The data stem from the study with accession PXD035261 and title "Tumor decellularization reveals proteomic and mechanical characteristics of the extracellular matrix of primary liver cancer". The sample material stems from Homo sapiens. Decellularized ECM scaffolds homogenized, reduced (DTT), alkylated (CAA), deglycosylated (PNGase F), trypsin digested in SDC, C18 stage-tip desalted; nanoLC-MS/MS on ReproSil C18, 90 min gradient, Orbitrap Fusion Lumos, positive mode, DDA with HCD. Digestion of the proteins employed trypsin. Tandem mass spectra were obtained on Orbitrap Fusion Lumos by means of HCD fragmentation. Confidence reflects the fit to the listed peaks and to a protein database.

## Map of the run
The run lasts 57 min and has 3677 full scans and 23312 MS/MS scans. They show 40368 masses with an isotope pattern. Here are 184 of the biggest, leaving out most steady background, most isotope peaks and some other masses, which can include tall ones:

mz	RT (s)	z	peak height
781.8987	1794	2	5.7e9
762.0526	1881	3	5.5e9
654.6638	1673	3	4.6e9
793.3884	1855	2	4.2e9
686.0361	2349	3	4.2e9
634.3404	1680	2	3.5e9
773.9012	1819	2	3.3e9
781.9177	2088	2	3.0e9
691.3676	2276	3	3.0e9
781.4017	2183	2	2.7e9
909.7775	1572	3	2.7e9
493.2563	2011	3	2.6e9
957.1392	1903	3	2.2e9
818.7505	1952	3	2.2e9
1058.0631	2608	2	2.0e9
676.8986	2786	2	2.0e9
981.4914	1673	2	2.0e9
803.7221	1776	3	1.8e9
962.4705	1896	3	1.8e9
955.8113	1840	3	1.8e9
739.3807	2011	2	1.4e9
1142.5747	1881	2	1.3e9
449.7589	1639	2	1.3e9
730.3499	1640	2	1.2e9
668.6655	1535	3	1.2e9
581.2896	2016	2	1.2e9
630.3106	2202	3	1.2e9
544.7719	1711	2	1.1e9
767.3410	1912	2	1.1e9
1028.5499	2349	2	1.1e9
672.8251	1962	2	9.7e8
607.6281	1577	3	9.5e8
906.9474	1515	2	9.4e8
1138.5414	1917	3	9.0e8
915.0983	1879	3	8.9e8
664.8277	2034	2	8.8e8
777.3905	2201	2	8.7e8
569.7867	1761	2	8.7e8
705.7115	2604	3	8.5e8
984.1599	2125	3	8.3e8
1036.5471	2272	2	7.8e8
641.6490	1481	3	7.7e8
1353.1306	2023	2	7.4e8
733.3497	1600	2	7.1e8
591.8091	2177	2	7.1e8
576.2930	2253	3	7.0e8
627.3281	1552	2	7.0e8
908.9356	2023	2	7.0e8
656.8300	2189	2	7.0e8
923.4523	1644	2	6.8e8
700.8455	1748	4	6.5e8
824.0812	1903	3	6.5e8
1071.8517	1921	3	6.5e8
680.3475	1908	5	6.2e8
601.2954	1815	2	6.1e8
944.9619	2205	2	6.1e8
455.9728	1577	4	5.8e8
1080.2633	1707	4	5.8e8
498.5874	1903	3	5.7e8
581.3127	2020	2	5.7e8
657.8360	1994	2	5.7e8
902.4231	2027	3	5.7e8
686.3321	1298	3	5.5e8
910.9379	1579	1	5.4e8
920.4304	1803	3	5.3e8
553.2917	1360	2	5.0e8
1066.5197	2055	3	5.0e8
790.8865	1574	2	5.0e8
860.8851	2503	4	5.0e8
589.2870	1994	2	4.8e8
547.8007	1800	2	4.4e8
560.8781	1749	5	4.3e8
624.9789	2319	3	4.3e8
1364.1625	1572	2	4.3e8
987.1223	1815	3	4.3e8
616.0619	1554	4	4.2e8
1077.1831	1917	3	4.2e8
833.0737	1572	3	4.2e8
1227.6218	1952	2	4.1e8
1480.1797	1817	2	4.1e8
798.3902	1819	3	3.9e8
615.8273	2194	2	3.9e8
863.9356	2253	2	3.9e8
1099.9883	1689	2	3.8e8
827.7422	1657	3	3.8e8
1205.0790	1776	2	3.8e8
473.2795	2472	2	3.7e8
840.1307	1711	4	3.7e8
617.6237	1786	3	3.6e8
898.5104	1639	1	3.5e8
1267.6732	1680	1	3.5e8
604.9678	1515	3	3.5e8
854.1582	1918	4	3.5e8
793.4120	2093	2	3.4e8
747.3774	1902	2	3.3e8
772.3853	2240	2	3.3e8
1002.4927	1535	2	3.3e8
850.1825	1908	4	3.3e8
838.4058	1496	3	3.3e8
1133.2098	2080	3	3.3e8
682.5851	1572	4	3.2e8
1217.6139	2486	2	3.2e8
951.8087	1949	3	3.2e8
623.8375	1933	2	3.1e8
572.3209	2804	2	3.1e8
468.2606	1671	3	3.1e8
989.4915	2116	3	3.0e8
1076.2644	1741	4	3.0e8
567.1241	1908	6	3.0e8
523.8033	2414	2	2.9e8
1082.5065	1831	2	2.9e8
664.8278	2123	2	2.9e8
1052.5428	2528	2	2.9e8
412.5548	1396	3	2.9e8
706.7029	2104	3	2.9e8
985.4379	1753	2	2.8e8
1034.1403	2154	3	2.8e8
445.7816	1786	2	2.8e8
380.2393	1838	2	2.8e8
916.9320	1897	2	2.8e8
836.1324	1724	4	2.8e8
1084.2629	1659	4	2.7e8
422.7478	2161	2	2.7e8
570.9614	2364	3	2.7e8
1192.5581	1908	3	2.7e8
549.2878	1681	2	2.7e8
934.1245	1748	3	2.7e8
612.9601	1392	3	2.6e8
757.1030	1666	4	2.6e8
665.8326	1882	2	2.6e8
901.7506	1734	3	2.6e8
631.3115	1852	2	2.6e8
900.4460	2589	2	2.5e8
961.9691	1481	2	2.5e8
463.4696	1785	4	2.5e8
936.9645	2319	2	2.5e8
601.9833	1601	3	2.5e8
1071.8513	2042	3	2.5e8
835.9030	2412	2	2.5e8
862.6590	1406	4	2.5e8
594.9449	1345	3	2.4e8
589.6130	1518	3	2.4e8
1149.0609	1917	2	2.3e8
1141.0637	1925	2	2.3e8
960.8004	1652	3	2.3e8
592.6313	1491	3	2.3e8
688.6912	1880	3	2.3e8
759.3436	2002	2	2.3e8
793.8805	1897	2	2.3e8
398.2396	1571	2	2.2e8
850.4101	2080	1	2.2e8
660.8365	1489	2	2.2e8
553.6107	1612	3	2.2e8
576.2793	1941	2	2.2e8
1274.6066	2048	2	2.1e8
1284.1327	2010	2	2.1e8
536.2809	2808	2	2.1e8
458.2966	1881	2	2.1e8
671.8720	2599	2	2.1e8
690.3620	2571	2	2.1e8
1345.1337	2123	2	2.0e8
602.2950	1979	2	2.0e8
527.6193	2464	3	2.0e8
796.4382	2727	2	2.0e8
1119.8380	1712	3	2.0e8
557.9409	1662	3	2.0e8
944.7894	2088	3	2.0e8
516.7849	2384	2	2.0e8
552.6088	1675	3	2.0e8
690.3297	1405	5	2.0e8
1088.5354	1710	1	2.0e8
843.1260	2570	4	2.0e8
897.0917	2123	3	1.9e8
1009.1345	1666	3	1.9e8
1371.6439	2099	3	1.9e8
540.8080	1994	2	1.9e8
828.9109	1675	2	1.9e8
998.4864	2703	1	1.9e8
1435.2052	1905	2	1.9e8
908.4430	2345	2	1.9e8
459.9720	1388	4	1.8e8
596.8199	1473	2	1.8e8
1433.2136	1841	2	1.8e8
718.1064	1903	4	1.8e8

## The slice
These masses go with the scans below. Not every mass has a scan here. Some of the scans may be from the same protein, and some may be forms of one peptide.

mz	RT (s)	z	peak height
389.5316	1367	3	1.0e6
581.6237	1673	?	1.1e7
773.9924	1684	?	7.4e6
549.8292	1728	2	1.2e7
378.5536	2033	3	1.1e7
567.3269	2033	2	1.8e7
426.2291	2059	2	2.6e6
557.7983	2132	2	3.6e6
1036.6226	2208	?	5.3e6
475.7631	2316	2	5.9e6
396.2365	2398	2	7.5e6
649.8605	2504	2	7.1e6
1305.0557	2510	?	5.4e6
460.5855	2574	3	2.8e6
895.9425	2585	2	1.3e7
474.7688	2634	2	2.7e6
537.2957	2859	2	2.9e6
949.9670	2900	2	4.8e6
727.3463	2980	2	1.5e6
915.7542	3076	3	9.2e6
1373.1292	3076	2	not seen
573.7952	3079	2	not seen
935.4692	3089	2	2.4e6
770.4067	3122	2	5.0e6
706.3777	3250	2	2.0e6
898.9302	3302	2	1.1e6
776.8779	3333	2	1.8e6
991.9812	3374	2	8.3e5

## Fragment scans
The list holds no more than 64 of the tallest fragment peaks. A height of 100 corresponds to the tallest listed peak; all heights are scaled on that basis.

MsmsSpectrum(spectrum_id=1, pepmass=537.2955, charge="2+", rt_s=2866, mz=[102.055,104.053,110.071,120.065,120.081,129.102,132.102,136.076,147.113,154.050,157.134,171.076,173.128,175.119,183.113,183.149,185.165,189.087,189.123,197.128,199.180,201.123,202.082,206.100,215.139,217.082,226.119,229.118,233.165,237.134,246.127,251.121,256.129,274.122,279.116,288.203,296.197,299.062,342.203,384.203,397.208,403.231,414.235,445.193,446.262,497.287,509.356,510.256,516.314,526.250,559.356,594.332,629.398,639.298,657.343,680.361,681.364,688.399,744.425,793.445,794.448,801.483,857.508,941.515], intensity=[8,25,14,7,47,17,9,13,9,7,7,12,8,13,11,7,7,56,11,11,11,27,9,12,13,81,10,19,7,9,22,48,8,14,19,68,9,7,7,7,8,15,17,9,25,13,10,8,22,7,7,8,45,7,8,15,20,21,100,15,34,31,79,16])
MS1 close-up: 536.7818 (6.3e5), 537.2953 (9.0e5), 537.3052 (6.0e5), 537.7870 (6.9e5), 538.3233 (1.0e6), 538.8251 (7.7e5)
Best hit: SEIDLLDIR - confident
Protein: Annexin A3 (ANXA3, P12429)
Fragment matches: 744.43 = y6 | 217.08 = b2 | 857.51 = y7 | 288.20 = y2 | 189.09 = a2 | 629.40 = y5 | 516.31 = y4 | 403.23 = y3 | 175.12 = y1 | 445.19 = b4 | 102.06 = Imm-E | 342.20 = internal-IDL

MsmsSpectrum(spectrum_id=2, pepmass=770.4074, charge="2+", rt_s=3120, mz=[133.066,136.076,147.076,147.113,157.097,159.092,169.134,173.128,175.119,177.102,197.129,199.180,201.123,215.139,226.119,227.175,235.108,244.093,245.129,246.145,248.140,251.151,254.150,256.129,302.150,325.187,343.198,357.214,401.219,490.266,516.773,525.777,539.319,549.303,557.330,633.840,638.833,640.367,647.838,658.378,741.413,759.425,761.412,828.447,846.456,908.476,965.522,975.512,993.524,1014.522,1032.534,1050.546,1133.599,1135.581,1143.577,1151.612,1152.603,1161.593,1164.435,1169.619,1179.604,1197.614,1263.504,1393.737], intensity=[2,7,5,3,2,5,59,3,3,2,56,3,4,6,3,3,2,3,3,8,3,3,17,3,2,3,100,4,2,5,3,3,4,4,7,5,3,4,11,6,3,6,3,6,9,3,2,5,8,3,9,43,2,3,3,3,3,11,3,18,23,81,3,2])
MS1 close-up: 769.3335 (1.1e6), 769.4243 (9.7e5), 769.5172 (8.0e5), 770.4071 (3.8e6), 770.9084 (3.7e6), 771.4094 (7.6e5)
Best hit: KLDSLTTSFGFPVGA - confident
Protein: Trifunctional enzyme subunit alpha, mitochondrial (HADHA, P40939)
Fragment matches: 343.20 = y4 | 1197.61 = b11 | 169.13 = internal-PV-CO | 197.13 = internal-PV | 1050.55 = b10 | 1179.60 = b11-H2O | 1169.62 = a11 | 254.15 = internal-PVG | 647.84 = b12^2 | 1032.53 = b10-H2O | 846.46 = b8 | 993.52 = b9 | 246.15 = y3 | 557.33 = b5 | 658.38 = b6 | 828.45 = b8-H2O | 759.43 = b7 | 215.14 = internal-LT | 147.08 = y2 | 490.27 = y5 | 975.51 = b9-H2O | 201.12 = internal-SL | 640.37 = b6-H2O | 357.21 = b3 | 539.32 = b5-H2O | 741.41 = b7-H2O | 525.78 = b10^2 | 638.83 = b12-H2O^2 | 325.19 = y4-H2O | 516.77 = b10-H2O^2 | 173.13 = internal-SL-CO | 245.13 = internal-FP | 1393.74 = b13 | 157.10 = internal-VG | 235.11 = internal-SF | 302.15 = internal-GFP | 401.22 = internal-GFPV

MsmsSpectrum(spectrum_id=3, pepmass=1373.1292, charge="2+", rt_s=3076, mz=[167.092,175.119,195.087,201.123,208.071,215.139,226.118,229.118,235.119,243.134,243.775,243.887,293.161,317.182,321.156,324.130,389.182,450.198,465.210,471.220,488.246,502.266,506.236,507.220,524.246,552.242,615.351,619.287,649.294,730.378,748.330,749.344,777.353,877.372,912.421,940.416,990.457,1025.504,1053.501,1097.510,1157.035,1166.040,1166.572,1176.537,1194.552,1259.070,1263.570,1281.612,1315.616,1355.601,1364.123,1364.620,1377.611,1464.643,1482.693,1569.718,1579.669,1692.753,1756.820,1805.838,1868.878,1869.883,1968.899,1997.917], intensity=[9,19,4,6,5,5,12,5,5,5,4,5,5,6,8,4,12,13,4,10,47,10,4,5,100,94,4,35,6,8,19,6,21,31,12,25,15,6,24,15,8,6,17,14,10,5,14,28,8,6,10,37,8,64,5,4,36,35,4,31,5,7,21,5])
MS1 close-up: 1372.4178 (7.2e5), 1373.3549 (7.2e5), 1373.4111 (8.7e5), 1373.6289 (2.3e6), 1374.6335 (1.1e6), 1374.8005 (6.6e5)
Best hit: DLEGHPQYLLDSNSWIEEMPSER - confident
Protein: Complement C4-B (C4B, P0C0L5) (or a close relative)
Fragment matches: 524.25 = a5 | 552.24 = b5 | 1464.64 = y12 | 488.25 = y4 | 1364.62 = precursor-NH3^2 | 1579.67 = y13 | 619.29 = y5 | 1692.75 = y14 | 877.37 = y7 | 1805.84 = y15 | 1281.61 = b11 | 940.42 = b8 | 1053.50 = b9 | 1968.90 = y16 | 777.35 = b7 | 748.33 = y6 | 175.12 = y1 | 1097.51 = y18^2 | 990.46 = y8 | 1263.57 = y10 | 1176.54 = y9 | 226.12 = internal-PQ | 912.42 = a8 | 389.18 = internal-PQY | 1364.12 = precursor-H2O^2 | 1194.55 = y20^2 | 502.27 = internal-PQYL | 471.22 = y4-NH3 | 167.09 = internal-GH-CO | 1157.04 = y19-H2O^2 | 730.38 = internal-PQYLLD | 1377.61 = y11 | 1315.62 = y22^2 | 1869.88 = b16 M+1 | 649.29 = b6 | 1166.04 = y19^2 | 1025.50 = a9 | 201.12 = a2 | 1868.88 = b16 | 235.12 = internal-HP | 229.12 = b2 | 1997.92 = b17 | 215.14 = internal-LE-CO | 1482.69 = b13 | 1259.07 = y21^2 | 243.13 = internal-LE | 615.35 = internal-PQYLL | 195.09 = internal-GH | 324.13 = internal-EGH | 1569.72 = b14

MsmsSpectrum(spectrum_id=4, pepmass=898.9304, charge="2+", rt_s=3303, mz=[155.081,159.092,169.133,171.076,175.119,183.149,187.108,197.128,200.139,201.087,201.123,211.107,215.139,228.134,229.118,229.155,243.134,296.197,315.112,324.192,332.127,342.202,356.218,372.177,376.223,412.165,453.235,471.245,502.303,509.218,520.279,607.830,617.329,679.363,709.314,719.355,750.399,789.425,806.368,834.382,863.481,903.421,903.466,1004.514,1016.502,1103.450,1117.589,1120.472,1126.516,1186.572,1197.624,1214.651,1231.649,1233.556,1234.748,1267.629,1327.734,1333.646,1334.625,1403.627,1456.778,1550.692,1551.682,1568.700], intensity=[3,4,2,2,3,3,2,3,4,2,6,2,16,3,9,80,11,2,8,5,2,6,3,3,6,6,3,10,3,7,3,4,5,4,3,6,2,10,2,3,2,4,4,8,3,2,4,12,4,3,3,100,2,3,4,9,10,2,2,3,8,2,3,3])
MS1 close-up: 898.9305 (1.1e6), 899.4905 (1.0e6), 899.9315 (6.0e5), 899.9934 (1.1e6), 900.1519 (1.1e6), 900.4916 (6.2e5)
Best hit: C[+57.0215]GPPPPIDNGDITSFPL - confident
Protein: Complement factor H (CFH, P08603) (or a close relative)
Fragment matches: 229.16 = y2 | 1120.47 = b11 | 315.11 = b3 | 509.22 = b5 | 719.36 = b7 | 412.17 = b4 | 376.22 = y3 | 617.33 = internal-PPPPID | 834.38 = b8 | 1233.56 = b12 | 1403.63 = b14-H2O | 1551.68 = b15-NH3 | 520.28 = internal-PPPID | 502.30 = internal-PPPPI | 1568.70 = b15 | 1103.45 = b11-NH3 | 1550.69 = b15-H2O

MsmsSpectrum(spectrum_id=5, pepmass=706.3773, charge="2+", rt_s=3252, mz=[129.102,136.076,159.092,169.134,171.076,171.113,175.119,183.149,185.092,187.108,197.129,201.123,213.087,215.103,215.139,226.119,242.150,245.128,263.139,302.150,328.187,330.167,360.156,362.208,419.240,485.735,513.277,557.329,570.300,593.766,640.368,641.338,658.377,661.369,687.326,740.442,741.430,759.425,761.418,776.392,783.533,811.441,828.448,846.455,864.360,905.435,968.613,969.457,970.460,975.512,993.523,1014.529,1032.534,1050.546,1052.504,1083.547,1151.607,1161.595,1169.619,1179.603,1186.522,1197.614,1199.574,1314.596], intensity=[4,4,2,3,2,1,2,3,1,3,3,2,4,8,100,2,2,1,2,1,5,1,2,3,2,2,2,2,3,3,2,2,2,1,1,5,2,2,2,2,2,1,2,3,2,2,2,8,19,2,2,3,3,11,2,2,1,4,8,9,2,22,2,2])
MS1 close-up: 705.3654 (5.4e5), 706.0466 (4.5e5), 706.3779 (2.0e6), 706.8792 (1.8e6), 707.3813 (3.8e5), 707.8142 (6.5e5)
Relative to scan 2, the neutral mass is about 128.06 Da lighter. Recurring here: scan 2's b5, b6, b7, b8, b9, b10 and b11. Moved by the same mass: scan 2's y4 to 215.14 (y2 here), y5 to 362.21 (y3 here).
Best hit: KLDSLTTSFGFPV - confident
Protein: Trifunctional enzyme subunit alpha, mitochondrial (HADHA, P40939)
Fragment matches: 215.14 = y2 | 1197.61 = b11 | 1050.55 = b10 | 1179.60 = b11-H2O | 1169.62 = a11 | 1032.53 = b10-H2O | 846.46 = b8 | 362.21 = y3 | 197.13 = y2-H2O | 993.52 = b9 | 557.33 = b5 | 201.12 = internal-SL | 658.38 = b6 | 759.43 = b7 | 975.51 = b9-H2O | 828.45 = b8-H2O | 640.37 = b6-H2O | 245.13 = internal-FP | 302.15 = internal-GFP

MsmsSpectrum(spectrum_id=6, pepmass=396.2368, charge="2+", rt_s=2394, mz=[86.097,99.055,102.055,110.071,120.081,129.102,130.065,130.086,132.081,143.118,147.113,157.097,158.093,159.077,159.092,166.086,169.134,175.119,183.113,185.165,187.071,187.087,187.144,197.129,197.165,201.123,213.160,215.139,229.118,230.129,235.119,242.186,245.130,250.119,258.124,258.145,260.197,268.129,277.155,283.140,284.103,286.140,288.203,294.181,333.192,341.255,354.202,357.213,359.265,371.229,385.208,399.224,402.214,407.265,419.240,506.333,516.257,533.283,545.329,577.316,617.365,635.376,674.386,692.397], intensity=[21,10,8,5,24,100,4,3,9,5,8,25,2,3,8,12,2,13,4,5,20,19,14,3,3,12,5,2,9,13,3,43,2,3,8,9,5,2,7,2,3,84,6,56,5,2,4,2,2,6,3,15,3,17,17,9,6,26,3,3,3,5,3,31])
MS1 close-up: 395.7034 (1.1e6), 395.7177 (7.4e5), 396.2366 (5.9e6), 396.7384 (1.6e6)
Best hit: VGEVLKF - confident
Protein: Complement factor H (CFH, P08603)
Fragment matches: 129.10 = a2 | 286.14 = b3 | 294.18 = y2 | 242.19 = internal-LK | 692.40 = y6 | 157.10 = b2 | 120.08 = Imm-F | 86.10 = Imm-L/I | 187.07 = internal-GE | 407.27 = y3 | 399.22 = internal-GEVL | 201.12 = internal-EV-CO | 166.09 = y1 | 258.15 = a3 | 506.33 = y4 | 229.12 = internal-EV | 102.06 = Imm-E | 277.16 = y2-NH3 | 635.38 = y5 | 185.17 = internal-VL-CO | 213.16 = internal-VL | 674.39 = y6-H2O | 159.08 = internal-GE-CO | 385.21 = b4 | 617.37 = y5-H2O | 357.21 = a4 | 341.26 = internal-VLK | 268.13 = b3-H2O

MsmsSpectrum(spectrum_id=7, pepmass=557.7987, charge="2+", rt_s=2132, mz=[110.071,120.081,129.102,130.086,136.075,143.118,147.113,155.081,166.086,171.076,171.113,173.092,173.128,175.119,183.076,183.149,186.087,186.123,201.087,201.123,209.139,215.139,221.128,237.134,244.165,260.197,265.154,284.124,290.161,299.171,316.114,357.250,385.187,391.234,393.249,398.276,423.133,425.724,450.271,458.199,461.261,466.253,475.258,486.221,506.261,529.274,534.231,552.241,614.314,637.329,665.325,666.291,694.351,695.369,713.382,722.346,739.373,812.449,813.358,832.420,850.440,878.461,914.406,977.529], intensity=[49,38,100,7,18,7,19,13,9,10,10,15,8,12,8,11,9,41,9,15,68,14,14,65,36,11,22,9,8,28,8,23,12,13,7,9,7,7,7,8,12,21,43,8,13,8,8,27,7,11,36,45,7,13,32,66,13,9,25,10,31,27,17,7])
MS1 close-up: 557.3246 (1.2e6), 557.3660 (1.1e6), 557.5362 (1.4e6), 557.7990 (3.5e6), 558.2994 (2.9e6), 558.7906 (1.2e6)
Best hit: HVAEDLGKVF - confident
Protein: Trifunctional enzyme subunit alpha, mitochondrial (HADHA, P40939)
Fragment matches: 209.14 = a2 | 722.35 = b7 | 237.13 = b2 | 110.07 = Imm-H | 475.26 = b9^2 | 186.12 = internal-GK | 120.08 = Imm-F | 665.33 = b6 | 850.44 = b8 | 552.24 = b5 | 878.46 = y8 | 265.15 = y2 | 466.25 = b9-H2O^2 | 173.09 = internal-AE-CO | 637.33 = a6 | 171.11 = internal-VA | 166.09 = y1 | 398.28 = internal-LGKV | 201.09 = internal-AE | 183.08 = internal-AE-H2O | 316.11 = internal-AED | 534.23 = b5-H2O | 290.16 = b3-H2O | 143.12 = internal-VA-CO | 450.27 = y4 | 694.35 = a7 | 393.25 = y3 | 425.72 = b8^2 | 977.53 = y9

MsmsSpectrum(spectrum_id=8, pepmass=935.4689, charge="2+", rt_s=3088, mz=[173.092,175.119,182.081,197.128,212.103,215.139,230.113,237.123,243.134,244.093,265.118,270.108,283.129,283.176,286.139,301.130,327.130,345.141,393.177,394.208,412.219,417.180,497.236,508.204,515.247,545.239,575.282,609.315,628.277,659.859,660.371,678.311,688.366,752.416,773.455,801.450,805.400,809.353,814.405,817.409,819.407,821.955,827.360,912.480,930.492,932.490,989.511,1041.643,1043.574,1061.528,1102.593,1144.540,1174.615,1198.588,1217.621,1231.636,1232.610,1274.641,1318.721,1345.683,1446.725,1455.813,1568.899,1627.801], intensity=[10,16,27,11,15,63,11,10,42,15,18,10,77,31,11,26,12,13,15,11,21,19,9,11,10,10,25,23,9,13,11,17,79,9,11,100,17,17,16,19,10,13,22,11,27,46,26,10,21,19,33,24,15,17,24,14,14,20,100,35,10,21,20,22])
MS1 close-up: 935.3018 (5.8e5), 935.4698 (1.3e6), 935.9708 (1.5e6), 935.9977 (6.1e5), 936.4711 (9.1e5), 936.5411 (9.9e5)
Best hit: LEPGKEYLIMGLDGATY - confident
Protein: Complement C4-B (C4B, P0C0L5) (or a close relative)
Fragment matches: 688.37 = internal-PGKEYL | 283.13 = y2 | 215.14 = a2 | 243.13 = b2 | 283.18 = internal-PGK | 182.08 = y1 | 930.49 = b8 | 575.28 = internal-PGKEY | 827.36 = y8 | 1627.80 = y15 | 412.22 = internal-EPGK | 1043.57 = b9 | 417.18 = internal-MGLD | 817.41 = b7 | 265.12 = y2-H2O | 1198.59 = y11-H2O | 809.35 = y8-H2O | 805.40 = y15-H2O^2 | 678.31 = y7-H2O | 814.41 = y15^2 | 212.10 = internal-GAT-H2O | 1174.62 = b10 | 244.09 = internal-DGA | 393.18 = y4-H2O | 1231.64 = b11 | 345.14 = internal-DGAT | 286.14 = internal-GLD | 230.11 = internal-GAT | 912.48 = b8-H2O | 508.20 = y5-H2O

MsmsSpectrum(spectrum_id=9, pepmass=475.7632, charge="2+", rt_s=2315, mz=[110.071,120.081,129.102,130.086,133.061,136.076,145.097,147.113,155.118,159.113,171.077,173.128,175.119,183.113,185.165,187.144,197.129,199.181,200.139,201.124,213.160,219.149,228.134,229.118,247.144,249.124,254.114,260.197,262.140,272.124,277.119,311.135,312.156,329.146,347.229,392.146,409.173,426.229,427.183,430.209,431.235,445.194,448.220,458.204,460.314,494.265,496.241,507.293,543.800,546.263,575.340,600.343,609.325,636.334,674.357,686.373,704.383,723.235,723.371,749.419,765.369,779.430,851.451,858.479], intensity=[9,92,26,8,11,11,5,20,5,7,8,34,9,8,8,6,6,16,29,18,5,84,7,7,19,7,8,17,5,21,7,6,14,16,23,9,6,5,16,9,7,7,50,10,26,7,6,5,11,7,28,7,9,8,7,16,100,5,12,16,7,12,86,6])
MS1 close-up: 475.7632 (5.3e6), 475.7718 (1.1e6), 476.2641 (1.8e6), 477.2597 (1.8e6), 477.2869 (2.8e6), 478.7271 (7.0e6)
Best hit: VFEDLSLK - confident
Protein: Trifunctional enzyme subunit alpha, mitochondrial (HADHA, P40939)
Fragment matches: 704.38 = y6 | 120.08 = Imm-F | 851.45 = y7 | 219.15 = a2 | 173.13 = internal-LS-CO | 575.34 = y5 | 129.10 = y1-H2O | 460.31 = y4 | 347.23 = y3 | 147.11 = y1 | 247.14 = b2 | 201.12 = internal-LS | 260.20 = y2 | 686.37 = y6-H2O | 392.15 = internal-FED | 130.09 = y1-NH3 | 183.11 = internal-LS-H2O | 229.12 = internal-DL | 249.12 = internal-FE-CO | 277.12 = internal-FE | 445.19 = internal-EDLS | 426.23 = y7^2

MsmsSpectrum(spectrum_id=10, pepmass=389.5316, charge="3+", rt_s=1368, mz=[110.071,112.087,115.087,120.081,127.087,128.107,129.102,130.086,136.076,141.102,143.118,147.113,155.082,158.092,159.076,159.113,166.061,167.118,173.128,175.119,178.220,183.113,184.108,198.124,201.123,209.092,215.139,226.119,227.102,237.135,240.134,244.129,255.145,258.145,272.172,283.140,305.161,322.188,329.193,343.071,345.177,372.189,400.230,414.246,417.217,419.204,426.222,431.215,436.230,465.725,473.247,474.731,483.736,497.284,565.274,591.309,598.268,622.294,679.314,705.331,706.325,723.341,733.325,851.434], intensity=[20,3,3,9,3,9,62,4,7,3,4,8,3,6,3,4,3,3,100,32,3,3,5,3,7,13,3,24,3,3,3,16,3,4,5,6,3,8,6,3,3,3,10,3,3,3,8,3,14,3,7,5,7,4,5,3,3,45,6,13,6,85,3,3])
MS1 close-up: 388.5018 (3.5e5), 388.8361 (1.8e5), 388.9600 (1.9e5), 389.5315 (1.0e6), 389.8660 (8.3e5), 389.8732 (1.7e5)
Best hit: SIDKTGENFR - confident
Protein: Small ribosomal subunit protein eS4, X isoform (RPS4X, P62701)
Fragment matches: 173.13 = a2 | 723.34 = y6 | 622.29 = y5 | 175.12 = y1 | 244.13 = internal-DK | 436.23 = y3 | 705.33 = y6-H2O | 120.08 = Imm-F | 426.22 = y7^2 | 322.19 = y2 | 483.74 = y8^2 | 201.12 = b2 | 158.09 = y1-NH3 | 283.14 = y4^2 | 474.73 = y8-H2O^2 | 565.27 = y4 | 419.20 = y3-NH3 | 345.18 = internal-DKT | 112.09 = Imm-R-NH3 | 851.43 = y7 | 183.11 = b2-H2O | 159.08 = internal-TG | 417.22 = y7-H2O^2 | 305.16 = y2-NH3

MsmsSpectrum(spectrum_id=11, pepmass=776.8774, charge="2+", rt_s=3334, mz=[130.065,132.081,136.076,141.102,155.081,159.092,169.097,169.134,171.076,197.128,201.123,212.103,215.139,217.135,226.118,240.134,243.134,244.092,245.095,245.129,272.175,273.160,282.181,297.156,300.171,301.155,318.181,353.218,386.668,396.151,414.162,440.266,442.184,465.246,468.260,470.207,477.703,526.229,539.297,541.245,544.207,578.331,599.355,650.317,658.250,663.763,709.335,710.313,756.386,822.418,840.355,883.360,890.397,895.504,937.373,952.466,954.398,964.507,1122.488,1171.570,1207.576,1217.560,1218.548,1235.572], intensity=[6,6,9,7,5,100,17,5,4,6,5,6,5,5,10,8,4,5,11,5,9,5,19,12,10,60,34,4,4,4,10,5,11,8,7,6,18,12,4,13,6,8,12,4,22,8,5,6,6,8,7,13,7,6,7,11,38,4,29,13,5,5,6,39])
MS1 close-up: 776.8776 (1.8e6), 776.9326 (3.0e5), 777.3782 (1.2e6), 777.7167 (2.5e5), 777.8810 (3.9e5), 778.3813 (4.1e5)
Best hit: NPSDPM[+15.9949]PQAPALWI - likely; NPSDP[+15.9949]MPQAPALWI - unlikely
The fragments leave the site open.
Protein: Complement C4-B (C4B, P0C0L5) (or a close relative)
Fragment matches, assuming the first: 159.09 = Imm-W | 1235.57 = b12 | 954.40 = b9 | 318.18 = y2 | 1122.49 = b11 | 658.25 = b6 | 282.18 = internal-PAL | 169.10 = internal-AP | 883.36 = b8 | 541.25 = internal-PM[+15.9949]PQA | 1171.57 = b12-CH4SO | 599.36 = y5 | 297.16 = internal-PQA | 245.10 = internal-PM[+15.9949] | 300.17 = y2-H2O | 414.16 = b4 | 226.12 = internal-PQ | 465.25 = internal-PQAPA | 578.33 = internal-PQAPAL | 240.13 = internal-APA | 141.10 = internal-AP-CO | 468.26 = internal-PALW | 890.40 = b9-CH4SO | 937.37 = b9-NH3 | 470.21 = internal-PM[+15.9949]PQ | 212.10 = b2 | 1218.55 = b12-NH3 | 895.50 = y8 | 544.21 = internal-PSDPM[+15.9949] | 1207.58 = a12 | 1217.56 = b12-H2O | 353.22 = internal-APAL | 396.15 = b4-H2O

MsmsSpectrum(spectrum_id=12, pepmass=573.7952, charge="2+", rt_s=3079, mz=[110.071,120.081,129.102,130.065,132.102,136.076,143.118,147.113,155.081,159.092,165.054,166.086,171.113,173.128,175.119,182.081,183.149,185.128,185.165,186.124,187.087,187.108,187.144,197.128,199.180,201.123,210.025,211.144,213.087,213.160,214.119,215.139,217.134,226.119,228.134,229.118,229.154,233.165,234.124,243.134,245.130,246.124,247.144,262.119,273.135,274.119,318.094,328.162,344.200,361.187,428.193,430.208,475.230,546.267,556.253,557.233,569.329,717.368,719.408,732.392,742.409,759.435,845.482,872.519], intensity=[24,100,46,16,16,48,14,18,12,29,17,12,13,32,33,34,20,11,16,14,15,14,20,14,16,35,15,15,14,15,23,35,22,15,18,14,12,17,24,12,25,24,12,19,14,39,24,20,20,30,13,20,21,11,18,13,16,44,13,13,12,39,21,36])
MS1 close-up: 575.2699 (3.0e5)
Best hit: not identified

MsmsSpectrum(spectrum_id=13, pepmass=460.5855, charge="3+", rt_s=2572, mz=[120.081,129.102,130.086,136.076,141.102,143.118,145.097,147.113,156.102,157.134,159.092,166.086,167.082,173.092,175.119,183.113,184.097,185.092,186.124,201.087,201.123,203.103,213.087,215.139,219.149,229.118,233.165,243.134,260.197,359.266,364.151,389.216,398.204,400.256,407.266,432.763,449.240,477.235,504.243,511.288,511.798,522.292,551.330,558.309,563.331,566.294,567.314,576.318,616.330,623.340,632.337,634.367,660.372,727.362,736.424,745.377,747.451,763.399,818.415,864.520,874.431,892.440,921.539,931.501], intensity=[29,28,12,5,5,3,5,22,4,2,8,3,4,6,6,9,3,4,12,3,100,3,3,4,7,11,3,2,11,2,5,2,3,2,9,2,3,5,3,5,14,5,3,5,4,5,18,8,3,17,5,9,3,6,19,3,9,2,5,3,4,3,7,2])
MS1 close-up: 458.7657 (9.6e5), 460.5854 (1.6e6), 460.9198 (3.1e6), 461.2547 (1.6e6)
Best hit: DLETGKITDFIK - confident
Protein: Small ribosomal subunit protein eS4, X isoform (RPS4X, P62701)
Fragment matches: 201.12 = a2 | 120.08 = Imm-F | 129.10 = y1-H2O | 147.11 = y1 | 736.42 = y6 | 567.31 = y10-H2O^2 | 623.34 = y5 | 511.80 = y9^2 | 130.09 = y1-NH3 | 186.12 = internal-GK | 229.12 = b2 | 260.20 = y2 | 407.27 = y3 | 576.32 = y10^2 | 921.54 = y8 | 364.15 = internal-TDF | 477.24 = internal-ITDF | 522.29 = y4 | 215.14 = internal-IT | 864.52 = y7 | 400.26 = internal-TGKI | 432.76 = y7^2 | 243.13 = internal-LE

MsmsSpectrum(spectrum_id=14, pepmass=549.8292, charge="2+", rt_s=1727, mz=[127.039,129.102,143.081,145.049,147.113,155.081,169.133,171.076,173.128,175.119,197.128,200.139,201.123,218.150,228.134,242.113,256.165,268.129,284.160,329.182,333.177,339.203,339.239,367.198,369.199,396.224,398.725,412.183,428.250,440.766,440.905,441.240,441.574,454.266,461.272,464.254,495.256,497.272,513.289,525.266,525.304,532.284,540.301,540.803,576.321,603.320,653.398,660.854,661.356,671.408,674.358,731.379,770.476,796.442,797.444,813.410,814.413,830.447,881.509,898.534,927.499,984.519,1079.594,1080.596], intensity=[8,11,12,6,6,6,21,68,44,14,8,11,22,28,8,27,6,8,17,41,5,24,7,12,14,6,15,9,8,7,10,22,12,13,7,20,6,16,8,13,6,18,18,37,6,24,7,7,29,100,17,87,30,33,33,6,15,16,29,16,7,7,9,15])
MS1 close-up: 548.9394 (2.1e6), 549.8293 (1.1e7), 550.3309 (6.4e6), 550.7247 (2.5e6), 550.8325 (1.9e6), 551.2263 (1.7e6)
Best hit: SLQVPLKDAK - confident
Protein: Complement C4-B (C4B, P0C0L5) (or a close relative)
Fragment matches: 671.41 = y6 | 173.13 = a2 | 329.18 = b3 | 770.48 = y7 | 881.51 = b8 | 218.15 = y2 | 201.12 = b2 | 898.53 = y8 | 454.27 = internal-PLKD | 129.10 = y1-H2O | 200.14 = y2-H2O | 428.25 = b4 | 440.77 = y8-H2O^2 | 339.24 = internal-PLK | 461.27 = y4 | 653.40 = y6-H2O | 147.11 = y1 | 525.30 = b5 | 333.18 = y3

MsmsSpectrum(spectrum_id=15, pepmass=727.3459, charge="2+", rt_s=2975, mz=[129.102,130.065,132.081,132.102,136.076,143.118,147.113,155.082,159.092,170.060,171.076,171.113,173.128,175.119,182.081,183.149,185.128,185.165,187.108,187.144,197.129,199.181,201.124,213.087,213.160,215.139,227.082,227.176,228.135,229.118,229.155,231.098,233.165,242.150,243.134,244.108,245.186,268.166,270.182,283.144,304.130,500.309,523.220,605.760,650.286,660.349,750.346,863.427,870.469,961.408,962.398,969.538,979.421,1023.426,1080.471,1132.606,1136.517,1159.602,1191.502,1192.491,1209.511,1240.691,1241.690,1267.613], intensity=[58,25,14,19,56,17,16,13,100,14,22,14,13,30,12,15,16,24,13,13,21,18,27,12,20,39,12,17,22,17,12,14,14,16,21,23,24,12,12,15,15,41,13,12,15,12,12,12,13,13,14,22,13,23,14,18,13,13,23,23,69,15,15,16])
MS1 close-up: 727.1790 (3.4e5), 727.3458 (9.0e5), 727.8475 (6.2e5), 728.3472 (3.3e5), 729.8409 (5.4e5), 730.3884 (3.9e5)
Best hit: WGTDEDKFTEIL - confident
Protein: Annexin A3 (ANXA3, P12429)
Fragment matches: 159.09 = Imm-W | 1209.51 = b10 | 245.19 = y2 | 1191.50 = b10-H2O | 244.11 = b2 | 1192.49 = b10-NH3 | 132.10 = y1 | 227.18 = y2-H2O | 1267.61 = y11 | 962.40 = b8-NH3 | 1080.47 = b9 | 979.42 = b8 | 961.41 = b8-H2O

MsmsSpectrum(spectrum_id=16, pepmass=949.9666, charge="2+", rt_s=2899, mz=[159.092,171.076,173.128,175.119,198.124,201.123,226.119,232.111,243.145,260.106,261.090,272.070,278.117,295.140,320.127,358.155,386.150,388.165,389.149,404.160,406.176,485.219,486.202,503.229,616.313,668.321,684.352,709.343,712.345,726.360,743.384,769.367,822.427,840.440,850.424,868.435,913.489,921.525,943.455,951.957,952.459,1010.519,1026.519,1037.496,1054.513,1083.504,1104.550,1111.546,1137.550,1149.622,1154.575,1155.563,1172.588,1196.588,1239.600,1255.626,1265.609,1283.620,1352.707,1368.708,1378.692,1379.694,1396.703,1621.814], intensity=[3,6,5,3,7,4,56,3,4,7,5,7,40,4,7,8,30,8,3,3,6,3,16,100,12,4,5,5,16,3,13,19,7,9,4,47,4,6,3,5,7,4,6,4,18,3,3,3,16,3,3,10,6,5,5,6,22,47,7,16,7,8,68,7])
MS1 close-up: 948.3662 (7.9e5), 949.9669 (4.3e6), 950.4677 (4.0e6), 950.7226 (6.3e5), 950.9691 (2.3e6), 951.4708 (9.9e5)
Best hit: SITC[+57.0215]IHGVWTQLPQC[+57.0215]V - confident
Protein: Complement factor H (CFH, P08603)
Fragment matches: 503.23 = y4 | 1396.70 = b12 | 226.12 = internal-PQ | 868.44 = b8 | 1283.62 = b11 | 278.12 = y2 | 386.15 = internal-PQC[+57.0215] | 1265.61 = b11-H2O | 769.37 = b7 | 1054.51 = b9 | 712.35 = b6 | 486.20 = y4-NH3 | 1137.55 = b10-H2O | 1368.71 = a12 | 616.31 = y5 | 1155.56 = b10 | 840.44 = a8 | 388.17 = y3-H2O | 1379.69 = b12-H2O M+1 | 1378.69 = b12-H2O | 260.11 = y2-H2O | 198.12 = internal-PQ-CO | 1621.81 = b14 | 406.18 = y3 | 1255.63 = a11 | 1026.52 = a9 | 684.35 = a6 | 173.13 = a2 | 850.42 = b8-H2O | 201.12 = b2 | 389.15 = y3-NH3 | 159.09 = Imm-W | 485.22 = y4-H2O

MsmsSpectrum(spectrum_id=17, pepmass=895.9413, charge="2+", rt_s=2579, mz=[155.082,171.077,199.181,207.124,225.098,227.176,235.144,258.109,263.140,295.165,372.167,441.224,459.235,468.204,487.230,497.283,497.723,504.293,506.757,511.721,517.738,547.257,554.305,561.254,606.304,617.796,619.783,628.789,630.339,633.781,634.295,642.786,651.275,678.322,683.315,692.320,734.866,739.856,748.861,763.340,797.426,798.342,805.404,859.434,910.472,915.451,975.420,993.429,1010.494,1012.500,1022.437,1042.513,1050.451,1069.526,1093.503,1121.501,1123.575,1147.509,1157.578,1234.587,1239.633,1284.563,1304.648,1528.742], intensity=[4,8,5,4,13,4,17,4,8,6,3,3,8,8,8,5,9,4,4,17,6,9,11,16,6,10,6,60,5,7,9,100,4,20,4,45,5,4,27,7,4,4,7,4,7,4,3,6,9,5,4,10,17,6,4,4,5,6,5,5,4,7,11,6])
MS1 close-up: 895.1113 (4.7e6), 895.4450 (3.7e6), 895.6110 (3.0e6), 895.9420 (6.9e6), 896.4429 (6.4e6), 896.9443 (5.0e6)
Best hit: YVSHFETEGPHVLLY - confident
Protein: Complement C4-B (C4B, P0C0L5) (or a close relative)
Fragment matches: 642.79 = b11^2 | 692.32 = b12^2 | 748.86 = b13^2 | 1050.45 = b9 | 235.14 = a2 | 225.10 = internal-SH | 1304.65 = y11 | 634.30 = b5 | 263.14 = b2 | 459.24 = a4 | 487.23 = b4 | 633.78 = b11-H2O^2 | 1284.56 = b11 | 763.34 = b6 | 805.40 = b14^2 | 1528.74 = y13 | 1147.51 = b10 | 295.17 = y2 | 606.30 = a5 | 993.43 = b8 | 1157.58 = y10 | 199.18 = internal-LL-CO | 683.32 = b12-H2O^2 | 227.18 = internal-LL | 155.08 = internal-GP | 739.86 = b13-H2O^2 | 975.42 = b8-H2O | 372.17 = internal-SHF

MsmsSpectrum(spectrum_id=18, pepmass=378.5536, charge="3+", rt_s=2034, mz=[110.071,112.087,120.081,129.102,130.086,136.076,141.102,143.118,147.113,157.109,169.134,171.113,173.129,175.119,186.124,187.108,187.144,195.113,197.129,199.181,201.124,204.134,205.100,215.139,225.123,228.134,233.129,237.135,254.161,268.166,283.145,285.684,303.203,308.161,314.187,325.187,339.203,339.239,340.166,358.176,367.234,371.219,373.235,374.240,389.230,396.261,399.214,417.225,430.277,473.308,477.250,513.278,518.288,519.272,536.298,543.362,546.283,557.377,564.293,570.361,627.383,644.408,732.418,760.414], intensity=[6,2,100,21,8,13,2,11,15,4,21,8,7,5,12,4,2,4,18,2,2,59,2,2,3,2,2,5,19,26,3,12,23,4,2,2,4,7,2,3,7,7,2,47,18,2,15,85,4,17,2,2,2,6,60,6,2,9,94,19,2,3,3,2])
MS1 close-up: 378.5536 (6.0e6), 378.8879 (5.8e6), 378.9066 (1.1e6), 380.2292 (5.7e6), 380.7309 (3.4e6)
Best hit: RPYFPVAVGK - confident
Protein: Complement factor H (CFH, P08603) (or a close relative)
Fragment matches: 120.08 = Imm-F | 564.29 = b4 | 417.23 = b3 | 536.30 = a4 | 204.13 = y2 | 374.24 = y4 | 268.17 = internal-PVA | 303.20 = y3 | 129.10 = y1-H2O | 169.13 = internal-PV-CO | 570.36 = y6 | 254.16 = b2 | 389.23 = a3 | 197.13 = internal-PV | 473.31 = y5 | 399.21 = b3-H2O | 147.11 = y1 | 136.08 = Imm-Y | 186.12 = y2-H2O | 285.68 = y6^2 | 143.12 = internal-VA-CO | 130.09 = y1-NH3 | 171.11 = internal-VA | 367.23 = internal-PVAV | 237.14 = b2-NH3 | 187.11 = y2-NH3 | 732.42 = a6 | 760.41 = b6 | 546.28 = b4-H2O | 112.09 = Imm-R-NH3 | 228.13 = internal-AVG

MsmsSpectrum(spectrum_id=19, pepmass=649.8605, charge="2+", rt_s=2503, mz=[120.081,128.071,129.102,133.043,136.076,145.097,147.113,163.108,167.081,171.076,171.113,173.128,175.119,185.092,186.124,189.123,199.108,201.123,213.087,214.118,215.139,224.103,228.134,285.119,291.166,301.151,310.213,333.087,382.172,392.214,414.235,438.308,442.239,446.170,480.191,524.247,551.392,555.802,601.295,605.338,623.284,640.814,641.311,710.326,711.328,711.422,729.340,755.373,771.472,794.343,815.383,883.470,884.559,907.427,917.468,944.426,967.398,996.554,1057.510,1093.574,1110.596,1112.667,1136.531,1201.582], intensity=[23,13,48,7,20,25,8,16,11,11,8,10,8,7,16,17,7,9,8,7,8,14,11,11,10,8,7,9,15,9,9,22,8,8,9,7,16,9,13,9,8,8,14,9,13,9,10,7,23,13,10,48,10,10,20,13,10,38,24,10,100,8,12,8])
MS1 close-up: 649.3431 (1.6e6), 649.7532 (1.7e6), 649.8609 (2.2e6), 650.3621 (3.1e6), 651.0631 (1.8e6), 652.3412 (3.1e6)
Best hit: KPLVLC[+57.0215]GDLNVA - confident
Protein: DNA repair nuclease/redox regulator APEX1 (APEX1, P27695)
Fragment matches: 1110.60 = b10 | 883.47 = b8 | 996.55 = b9 | 438.31 = b4 | 189.12 = y2 | 551.39 = b5 | 1093.57 = b10-NH3 | 711.42 = b6 | 333.09 = internal-C[+57.0215]GD | 555.80 = b10^2 | 605.34 = b11^2 | 171.11 = y2-H2O | 446.17 = internal-LC[+57.0215]GD | 442.24 = b8^2 | 133.04 = Imm-C(cam) | 310.21 = internal-PLV

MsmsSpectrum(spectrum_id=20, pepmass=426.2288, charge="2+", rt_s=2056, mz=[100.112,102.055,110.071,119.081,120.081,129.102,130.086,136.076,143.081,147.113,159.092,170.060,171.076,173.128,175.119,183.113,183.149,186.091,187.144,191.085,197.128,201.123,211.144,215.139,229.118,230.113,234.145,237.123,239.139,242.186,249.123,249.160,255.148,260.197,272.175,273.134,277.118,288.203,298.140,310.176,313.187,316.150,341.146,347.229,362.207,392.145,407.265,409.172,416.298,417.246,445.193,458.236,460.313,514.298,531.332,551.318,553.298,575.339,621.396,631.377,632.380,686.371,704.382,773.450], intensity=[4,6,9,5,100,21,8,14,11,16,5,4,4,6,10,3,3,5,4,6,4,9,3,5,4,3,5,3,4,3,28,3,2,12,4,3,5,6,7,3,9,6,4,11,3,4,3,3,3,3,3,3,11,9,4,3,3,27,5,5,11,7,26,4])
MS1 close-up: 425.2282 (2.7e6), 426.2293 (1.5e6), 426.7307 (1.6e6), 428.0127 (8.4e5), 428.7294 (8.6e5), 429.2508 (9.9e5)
Relative to scan 9, the neutral mass is about 99.07 Da lighter. Recurring here: scan 9's y1, y2, y3, y4, y5 and y6.
Best hit: FEDLSLK - confident
Protein: Trifunctional enzyme subunit alpha, mitochondrial (HADHA, P40939)
Fragment matches: 120.08 = Imm-F | 249.12 = a2 | 575.34 = y5 | 704.38 = y6 | 129.10 = y1-H2O | 147.11 = y1 | 260.20 = y2 | 460.31 = y4 | 347.23 = y3 | 201.12 = internal-LS | 130.09 = y1-NH3 | 686.37 = y6-H2O | 298.14 = internal-DLS-H2O | 102.06 = Imm-E | 316.15 = internal-DLS | 173.13 = internal-LS-CO | 277.12 = b2 | 229.12 = internal-DL | 392.15 = b3 | 242.19 = y2-H2O | 183.11 = internal-LS-H2O | 445.19 = internal-EDLS

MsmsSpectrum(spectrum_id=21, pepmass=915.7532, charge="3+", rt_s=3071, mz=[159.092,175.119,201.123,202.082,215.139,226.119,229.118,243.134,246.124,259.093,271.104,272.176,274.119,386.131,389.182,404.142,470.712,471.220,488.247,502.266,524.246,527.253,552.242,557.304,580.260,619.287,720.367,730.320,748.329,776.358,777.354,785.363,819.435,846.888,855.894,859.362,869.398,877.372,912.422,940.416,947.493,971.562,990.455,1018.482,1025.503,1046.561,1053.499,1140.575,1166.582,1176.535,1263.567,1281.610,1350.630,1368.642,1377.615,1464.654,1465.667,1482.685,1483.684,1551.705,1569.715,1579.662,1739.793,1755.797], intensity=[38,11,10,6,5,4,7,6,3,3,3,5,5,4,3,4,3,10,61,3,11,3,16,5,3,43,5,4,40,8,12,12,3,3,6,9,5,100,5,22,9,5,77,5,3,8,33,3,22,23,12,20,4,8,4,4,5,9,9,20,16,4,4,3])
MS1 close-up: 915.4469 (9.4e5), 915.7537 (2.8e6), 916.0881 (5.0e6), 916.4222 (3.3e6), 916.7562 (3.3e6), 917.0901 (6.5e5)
Same neutral mass as scan 3, at another charge and at about the same time. Shared peaks include that scan's y6, y7, y8, y9, y10, y11, y12 and y13.
Best hit: DLEGHPQYLLDSNSWIEEMPSER - confident
Protein: Complement C4-B (C4B, P0C0L5) (or a close relative)
Fragment matches: 877.37 = y7 | 990.46 = y8 | 488.25 = y4 | 619.29 = y5 | 748.33 = y6 | 159.09 = Imm-W | 1053.50 = b9 | 1176.54 = y9 | 1166.58 = b10 | 940.42 = b8 | 1281.61 = b11 | 1551.71 = b14-H2O | 1569.72 = b14 | 552.24 = b5 | 1263.57 = y10 | 785.36 = b14^2 | 777.35 = b7 | 175.12 = y1 | 524.25 = a5 | 471.22 = y4-NH3 | 201.12 = a2 | 859.36 = y7-H2O | 1483.68 = b13 M+1 | 1482.69 = b13 | 776.36 = b14-H2O^2 | 1368.64 = b12 | 229.12 = b2 | 202.08 = internal-SN | 243.13 = internal-LE | 869.40 = b15-H2O^2 | 215.14 = internal-LE-CO | 912.42 = a8 | 274.12 = internal-SW | 1465.67 = b13-NH3 | 1464.65 = y12 | 730.32 = y6-H2O | 1350.63 = b12-H2O | 226.12 = internal-PQ | 1377.62 = y11 | 1579.66 = y13 | 404.14 = internal-DSNS | 389.18 = b7^2 | 1755.80 = b15 | 1025.50 = a9 | 246.12 = internal-SW-CO | 502.27 = internal-PQYL | 259.09 = internal-EE | 846.89 = y14^2 | 527.25 = b9^2 | 470.71 = b8^2 | 580.26 = y9-NH3^2

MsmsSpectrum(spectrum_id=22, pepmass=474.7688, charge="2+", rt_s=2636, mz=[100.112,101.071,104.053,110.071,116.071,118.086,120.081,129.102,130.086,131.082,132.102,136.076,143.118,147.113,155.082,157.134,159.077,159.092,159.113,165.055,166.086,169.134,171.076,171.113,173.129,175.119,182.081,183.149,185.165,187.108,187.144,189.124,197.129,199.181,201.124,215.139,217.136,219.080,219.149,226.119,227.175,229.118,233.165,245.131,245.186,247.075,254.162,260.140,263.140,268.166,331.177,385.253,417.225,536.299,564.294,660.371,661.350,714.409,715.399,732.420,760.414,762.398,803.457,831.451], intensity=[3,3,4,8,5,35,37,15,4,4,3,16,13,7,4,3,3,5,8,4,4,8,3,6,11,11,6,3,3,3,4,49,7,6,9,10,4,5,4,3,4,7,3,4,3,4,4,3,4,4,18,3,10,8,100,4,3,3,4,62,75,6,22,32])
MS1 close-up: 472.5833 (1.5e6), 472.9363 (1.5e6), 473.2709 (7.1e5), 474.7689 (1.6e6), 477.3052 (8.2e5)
Against scan 18, this peptide measures about 185.12 Da lighter. Shared peaks include that scan's b2, b3, b4 and b6. Shifted by that mass: that scan's y3 to 118.09 (y1 here), y4 to 189.12 (y2 here).
Best hit: RPYFPVAV - confident
Protein: Complement factor H (CFH, P08603) (or a close relative)
Fragment matches: 564.29 = b4 | 760.41 = b6 | 732.42 = a6 | 189.12 = y2 | 120.08 = Imm-F | 118.09 = y1 | 831.45 = b7 | 803.46 = a7 | 331.18 = b5^2 | 136.08 = Imm-Y | 417.23 = b3 | 169.13 = internal-PV-CO | 536.30 = a4 | 197.13 = internal-PV | 171.11 = y2-H2O | 245.13 = internal-FP | 254.16 = b2 | 268.17 = internal-PVA | 661.35 = b5

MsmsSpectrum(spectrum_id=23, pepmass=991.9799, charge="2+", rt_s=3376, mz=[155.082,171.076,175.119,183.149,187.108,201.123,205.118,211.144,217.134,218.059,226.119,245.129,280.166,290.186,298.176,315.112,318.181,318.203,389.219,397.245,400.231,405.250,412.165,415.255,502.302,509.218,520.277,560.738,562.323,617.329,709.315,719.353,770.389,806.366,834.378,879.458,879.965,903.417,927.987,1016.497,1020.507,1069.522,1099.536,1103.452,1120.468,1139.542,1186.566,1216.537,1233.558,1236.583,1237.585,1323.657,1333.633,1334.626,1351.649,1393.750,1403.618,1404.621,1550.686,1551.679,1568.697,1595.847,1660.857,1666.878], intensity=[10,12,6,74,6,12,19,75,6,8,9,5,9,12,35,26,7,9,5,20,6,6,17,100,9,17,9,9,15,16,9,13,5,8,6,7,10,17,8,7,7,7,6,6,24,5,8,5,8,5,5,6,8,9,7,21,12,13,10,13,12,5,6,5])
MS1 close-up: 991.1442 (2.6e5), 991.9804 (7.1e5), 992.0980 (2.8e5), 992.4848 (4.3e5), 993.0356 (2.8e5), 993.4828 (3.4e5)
Relative to scan 4, the neutral mass is about 186.10 Da heavier. The peaks in common include scan 4's b3, b4, b5, b7, b8, b11, b12 and b15. Moved by the same mass: scan 4's y2 to 415.26 (y4 here), y3 to 562.32 (y5 here).
Best hit: C[+57.0215]GPPPPIDNGDITSFPLSV - confident
Protein: Complement factor H (CFH, P08603) (or a close relative)
Fragment matches: 415.26 = y4 | 211.14 = internal-PI | 183.15 = internal-PI-CO | 298.18 = internal-PLS | 315.11 = b3 | 1120.47 = b11 | 397.25 = y4-H2O | 205.12 = y2 | 509.22 = b5 | 412.17 = b4 | 617.33 = internal-PPPPID | 562.32 = y5 | 719.35 = b7 | 1551.68 = b15-NH3 | 1404.62 = b14-NH3 | 201.12 = internal-LS | 1568.70 = b15 | 1403.62 = b14-H2O | 1550.69 = b15-H2O | 155.08 = internal-GP | 520.28 = internal-PPPID | 318.20 = y3 | 502.30 = internal-PPPPI | 280.17 = internal-PLS-H2O | 218.06 = b2 | 1233.56 = b12 | 187.11 = y2-H2O | 1103.45 = b11-NH3 | 834.38 = b8 | 405.25 = internal-PPPI | 217.13 = internal-FP-CO | 245.13 = internal-FP | 389.22 = internal-PPPP | 1216.54 = b12-NH3

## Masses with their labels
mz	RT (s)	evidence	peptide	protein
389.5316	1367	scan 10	SIDKTGENFR	RPS4X
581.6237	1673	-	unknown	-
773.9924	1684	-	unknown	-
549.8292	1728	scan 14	SLQVPLKDAK	C4B (or a close relative)
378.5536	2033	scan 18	RPYFPVAVGK	CFH (or a close relative)
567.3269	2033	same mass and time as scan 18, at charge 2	RPYFPVAVGK	CFH (or a close relative)
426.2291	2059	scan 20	FEDLSLK	HADHA
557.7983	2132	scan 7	HVAEDLGKVF	HADHA
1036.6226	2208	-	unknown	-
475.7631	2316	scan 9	VFEDLSLK	HADHA
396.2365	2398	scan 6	VGEVLKF	CFH
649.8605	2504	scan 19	KPLVLC[+57.0215]GDLNVA	APEX1
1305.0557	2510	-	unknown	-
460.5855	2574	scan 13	DLETGKITDFIK	RPS4X
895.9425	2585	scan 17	YVSHFETEGPHVLLY	C4B (or a close relative)
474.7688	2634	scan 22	RPYFPVAV	CFH (or a close relative)
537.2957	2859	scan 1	SEIDLLDIR	ANXA3
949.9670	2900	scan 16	SITC[+57.0215]IHGVWTQLPQC[+57.0215]V	CFH
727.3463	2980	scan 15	WGTDEDKFTEIL	ANXA3
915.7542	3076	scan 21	DLEGHPQYLLDSNSWIEEMPSER	C4B (or a close relative)
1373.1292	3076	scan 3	DLEGHPQYLLDSNSWIEEMPSER	C4B (or a close relative)
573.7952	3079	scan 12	unknown	-
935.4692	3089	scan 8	LEPGKEYLIMGLDGATY	C4B (or a close relative)
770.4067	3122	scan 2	KLDSLTTSFGFPVGA	HADHA
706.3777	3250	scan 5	KLDSLTTSFGFPV	HADHA
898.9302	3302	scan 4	C[+57.0215]GPPPPIDNGDITSFPL	CFH (or a close relative)
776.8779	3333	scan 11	NPSDPM[+15.9949]PQAPALWI (site uncertain)	C4B (or a close relative)
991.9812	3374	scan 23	C[+57.0215]GPPPPIDNGDITSFPLSV	CFH (or a close relative)

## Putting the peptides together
- Scans 1 and 15: 2 peptides of Annexin A3 (ANXA3, P12429). These scans cover residues 190-201 and 280-288 of its 323 residues.
- Scans 2, 5, 7, 9 and 20: 5 peptides of Trifunctional enzyme subunit alpha, mitochondrial (HADHA, P40939). These scans cover residues 448-455, 570-584 and 598-607 of its 763 residues.
- Scans 3, 8, 11, 14, 17 and 21: 5 peptides of Complement C4-B (C4B, P0C0L5). These scans cover residues 86-95, 1249-1262, 1511-1525 and 1677-1716 of its 1744 residues. Each could also come from a close relative.
- Scans 4, 6, 16, 18, 22 and 23: 6 peptides of Complement factor H (CFH, P08603). These scans cover residues 342-351, 589-595, 730-745 and 1109-1127 of its 1231 residues. 4 of the peptides could also come from a close relative.
- Scans 10 and 13: 2 peptides of Small ribosomal subunit protein eS4, X isoform (RPS4X, P62701). These scans cover residues 91-100 and 163-174 of its 263 residues.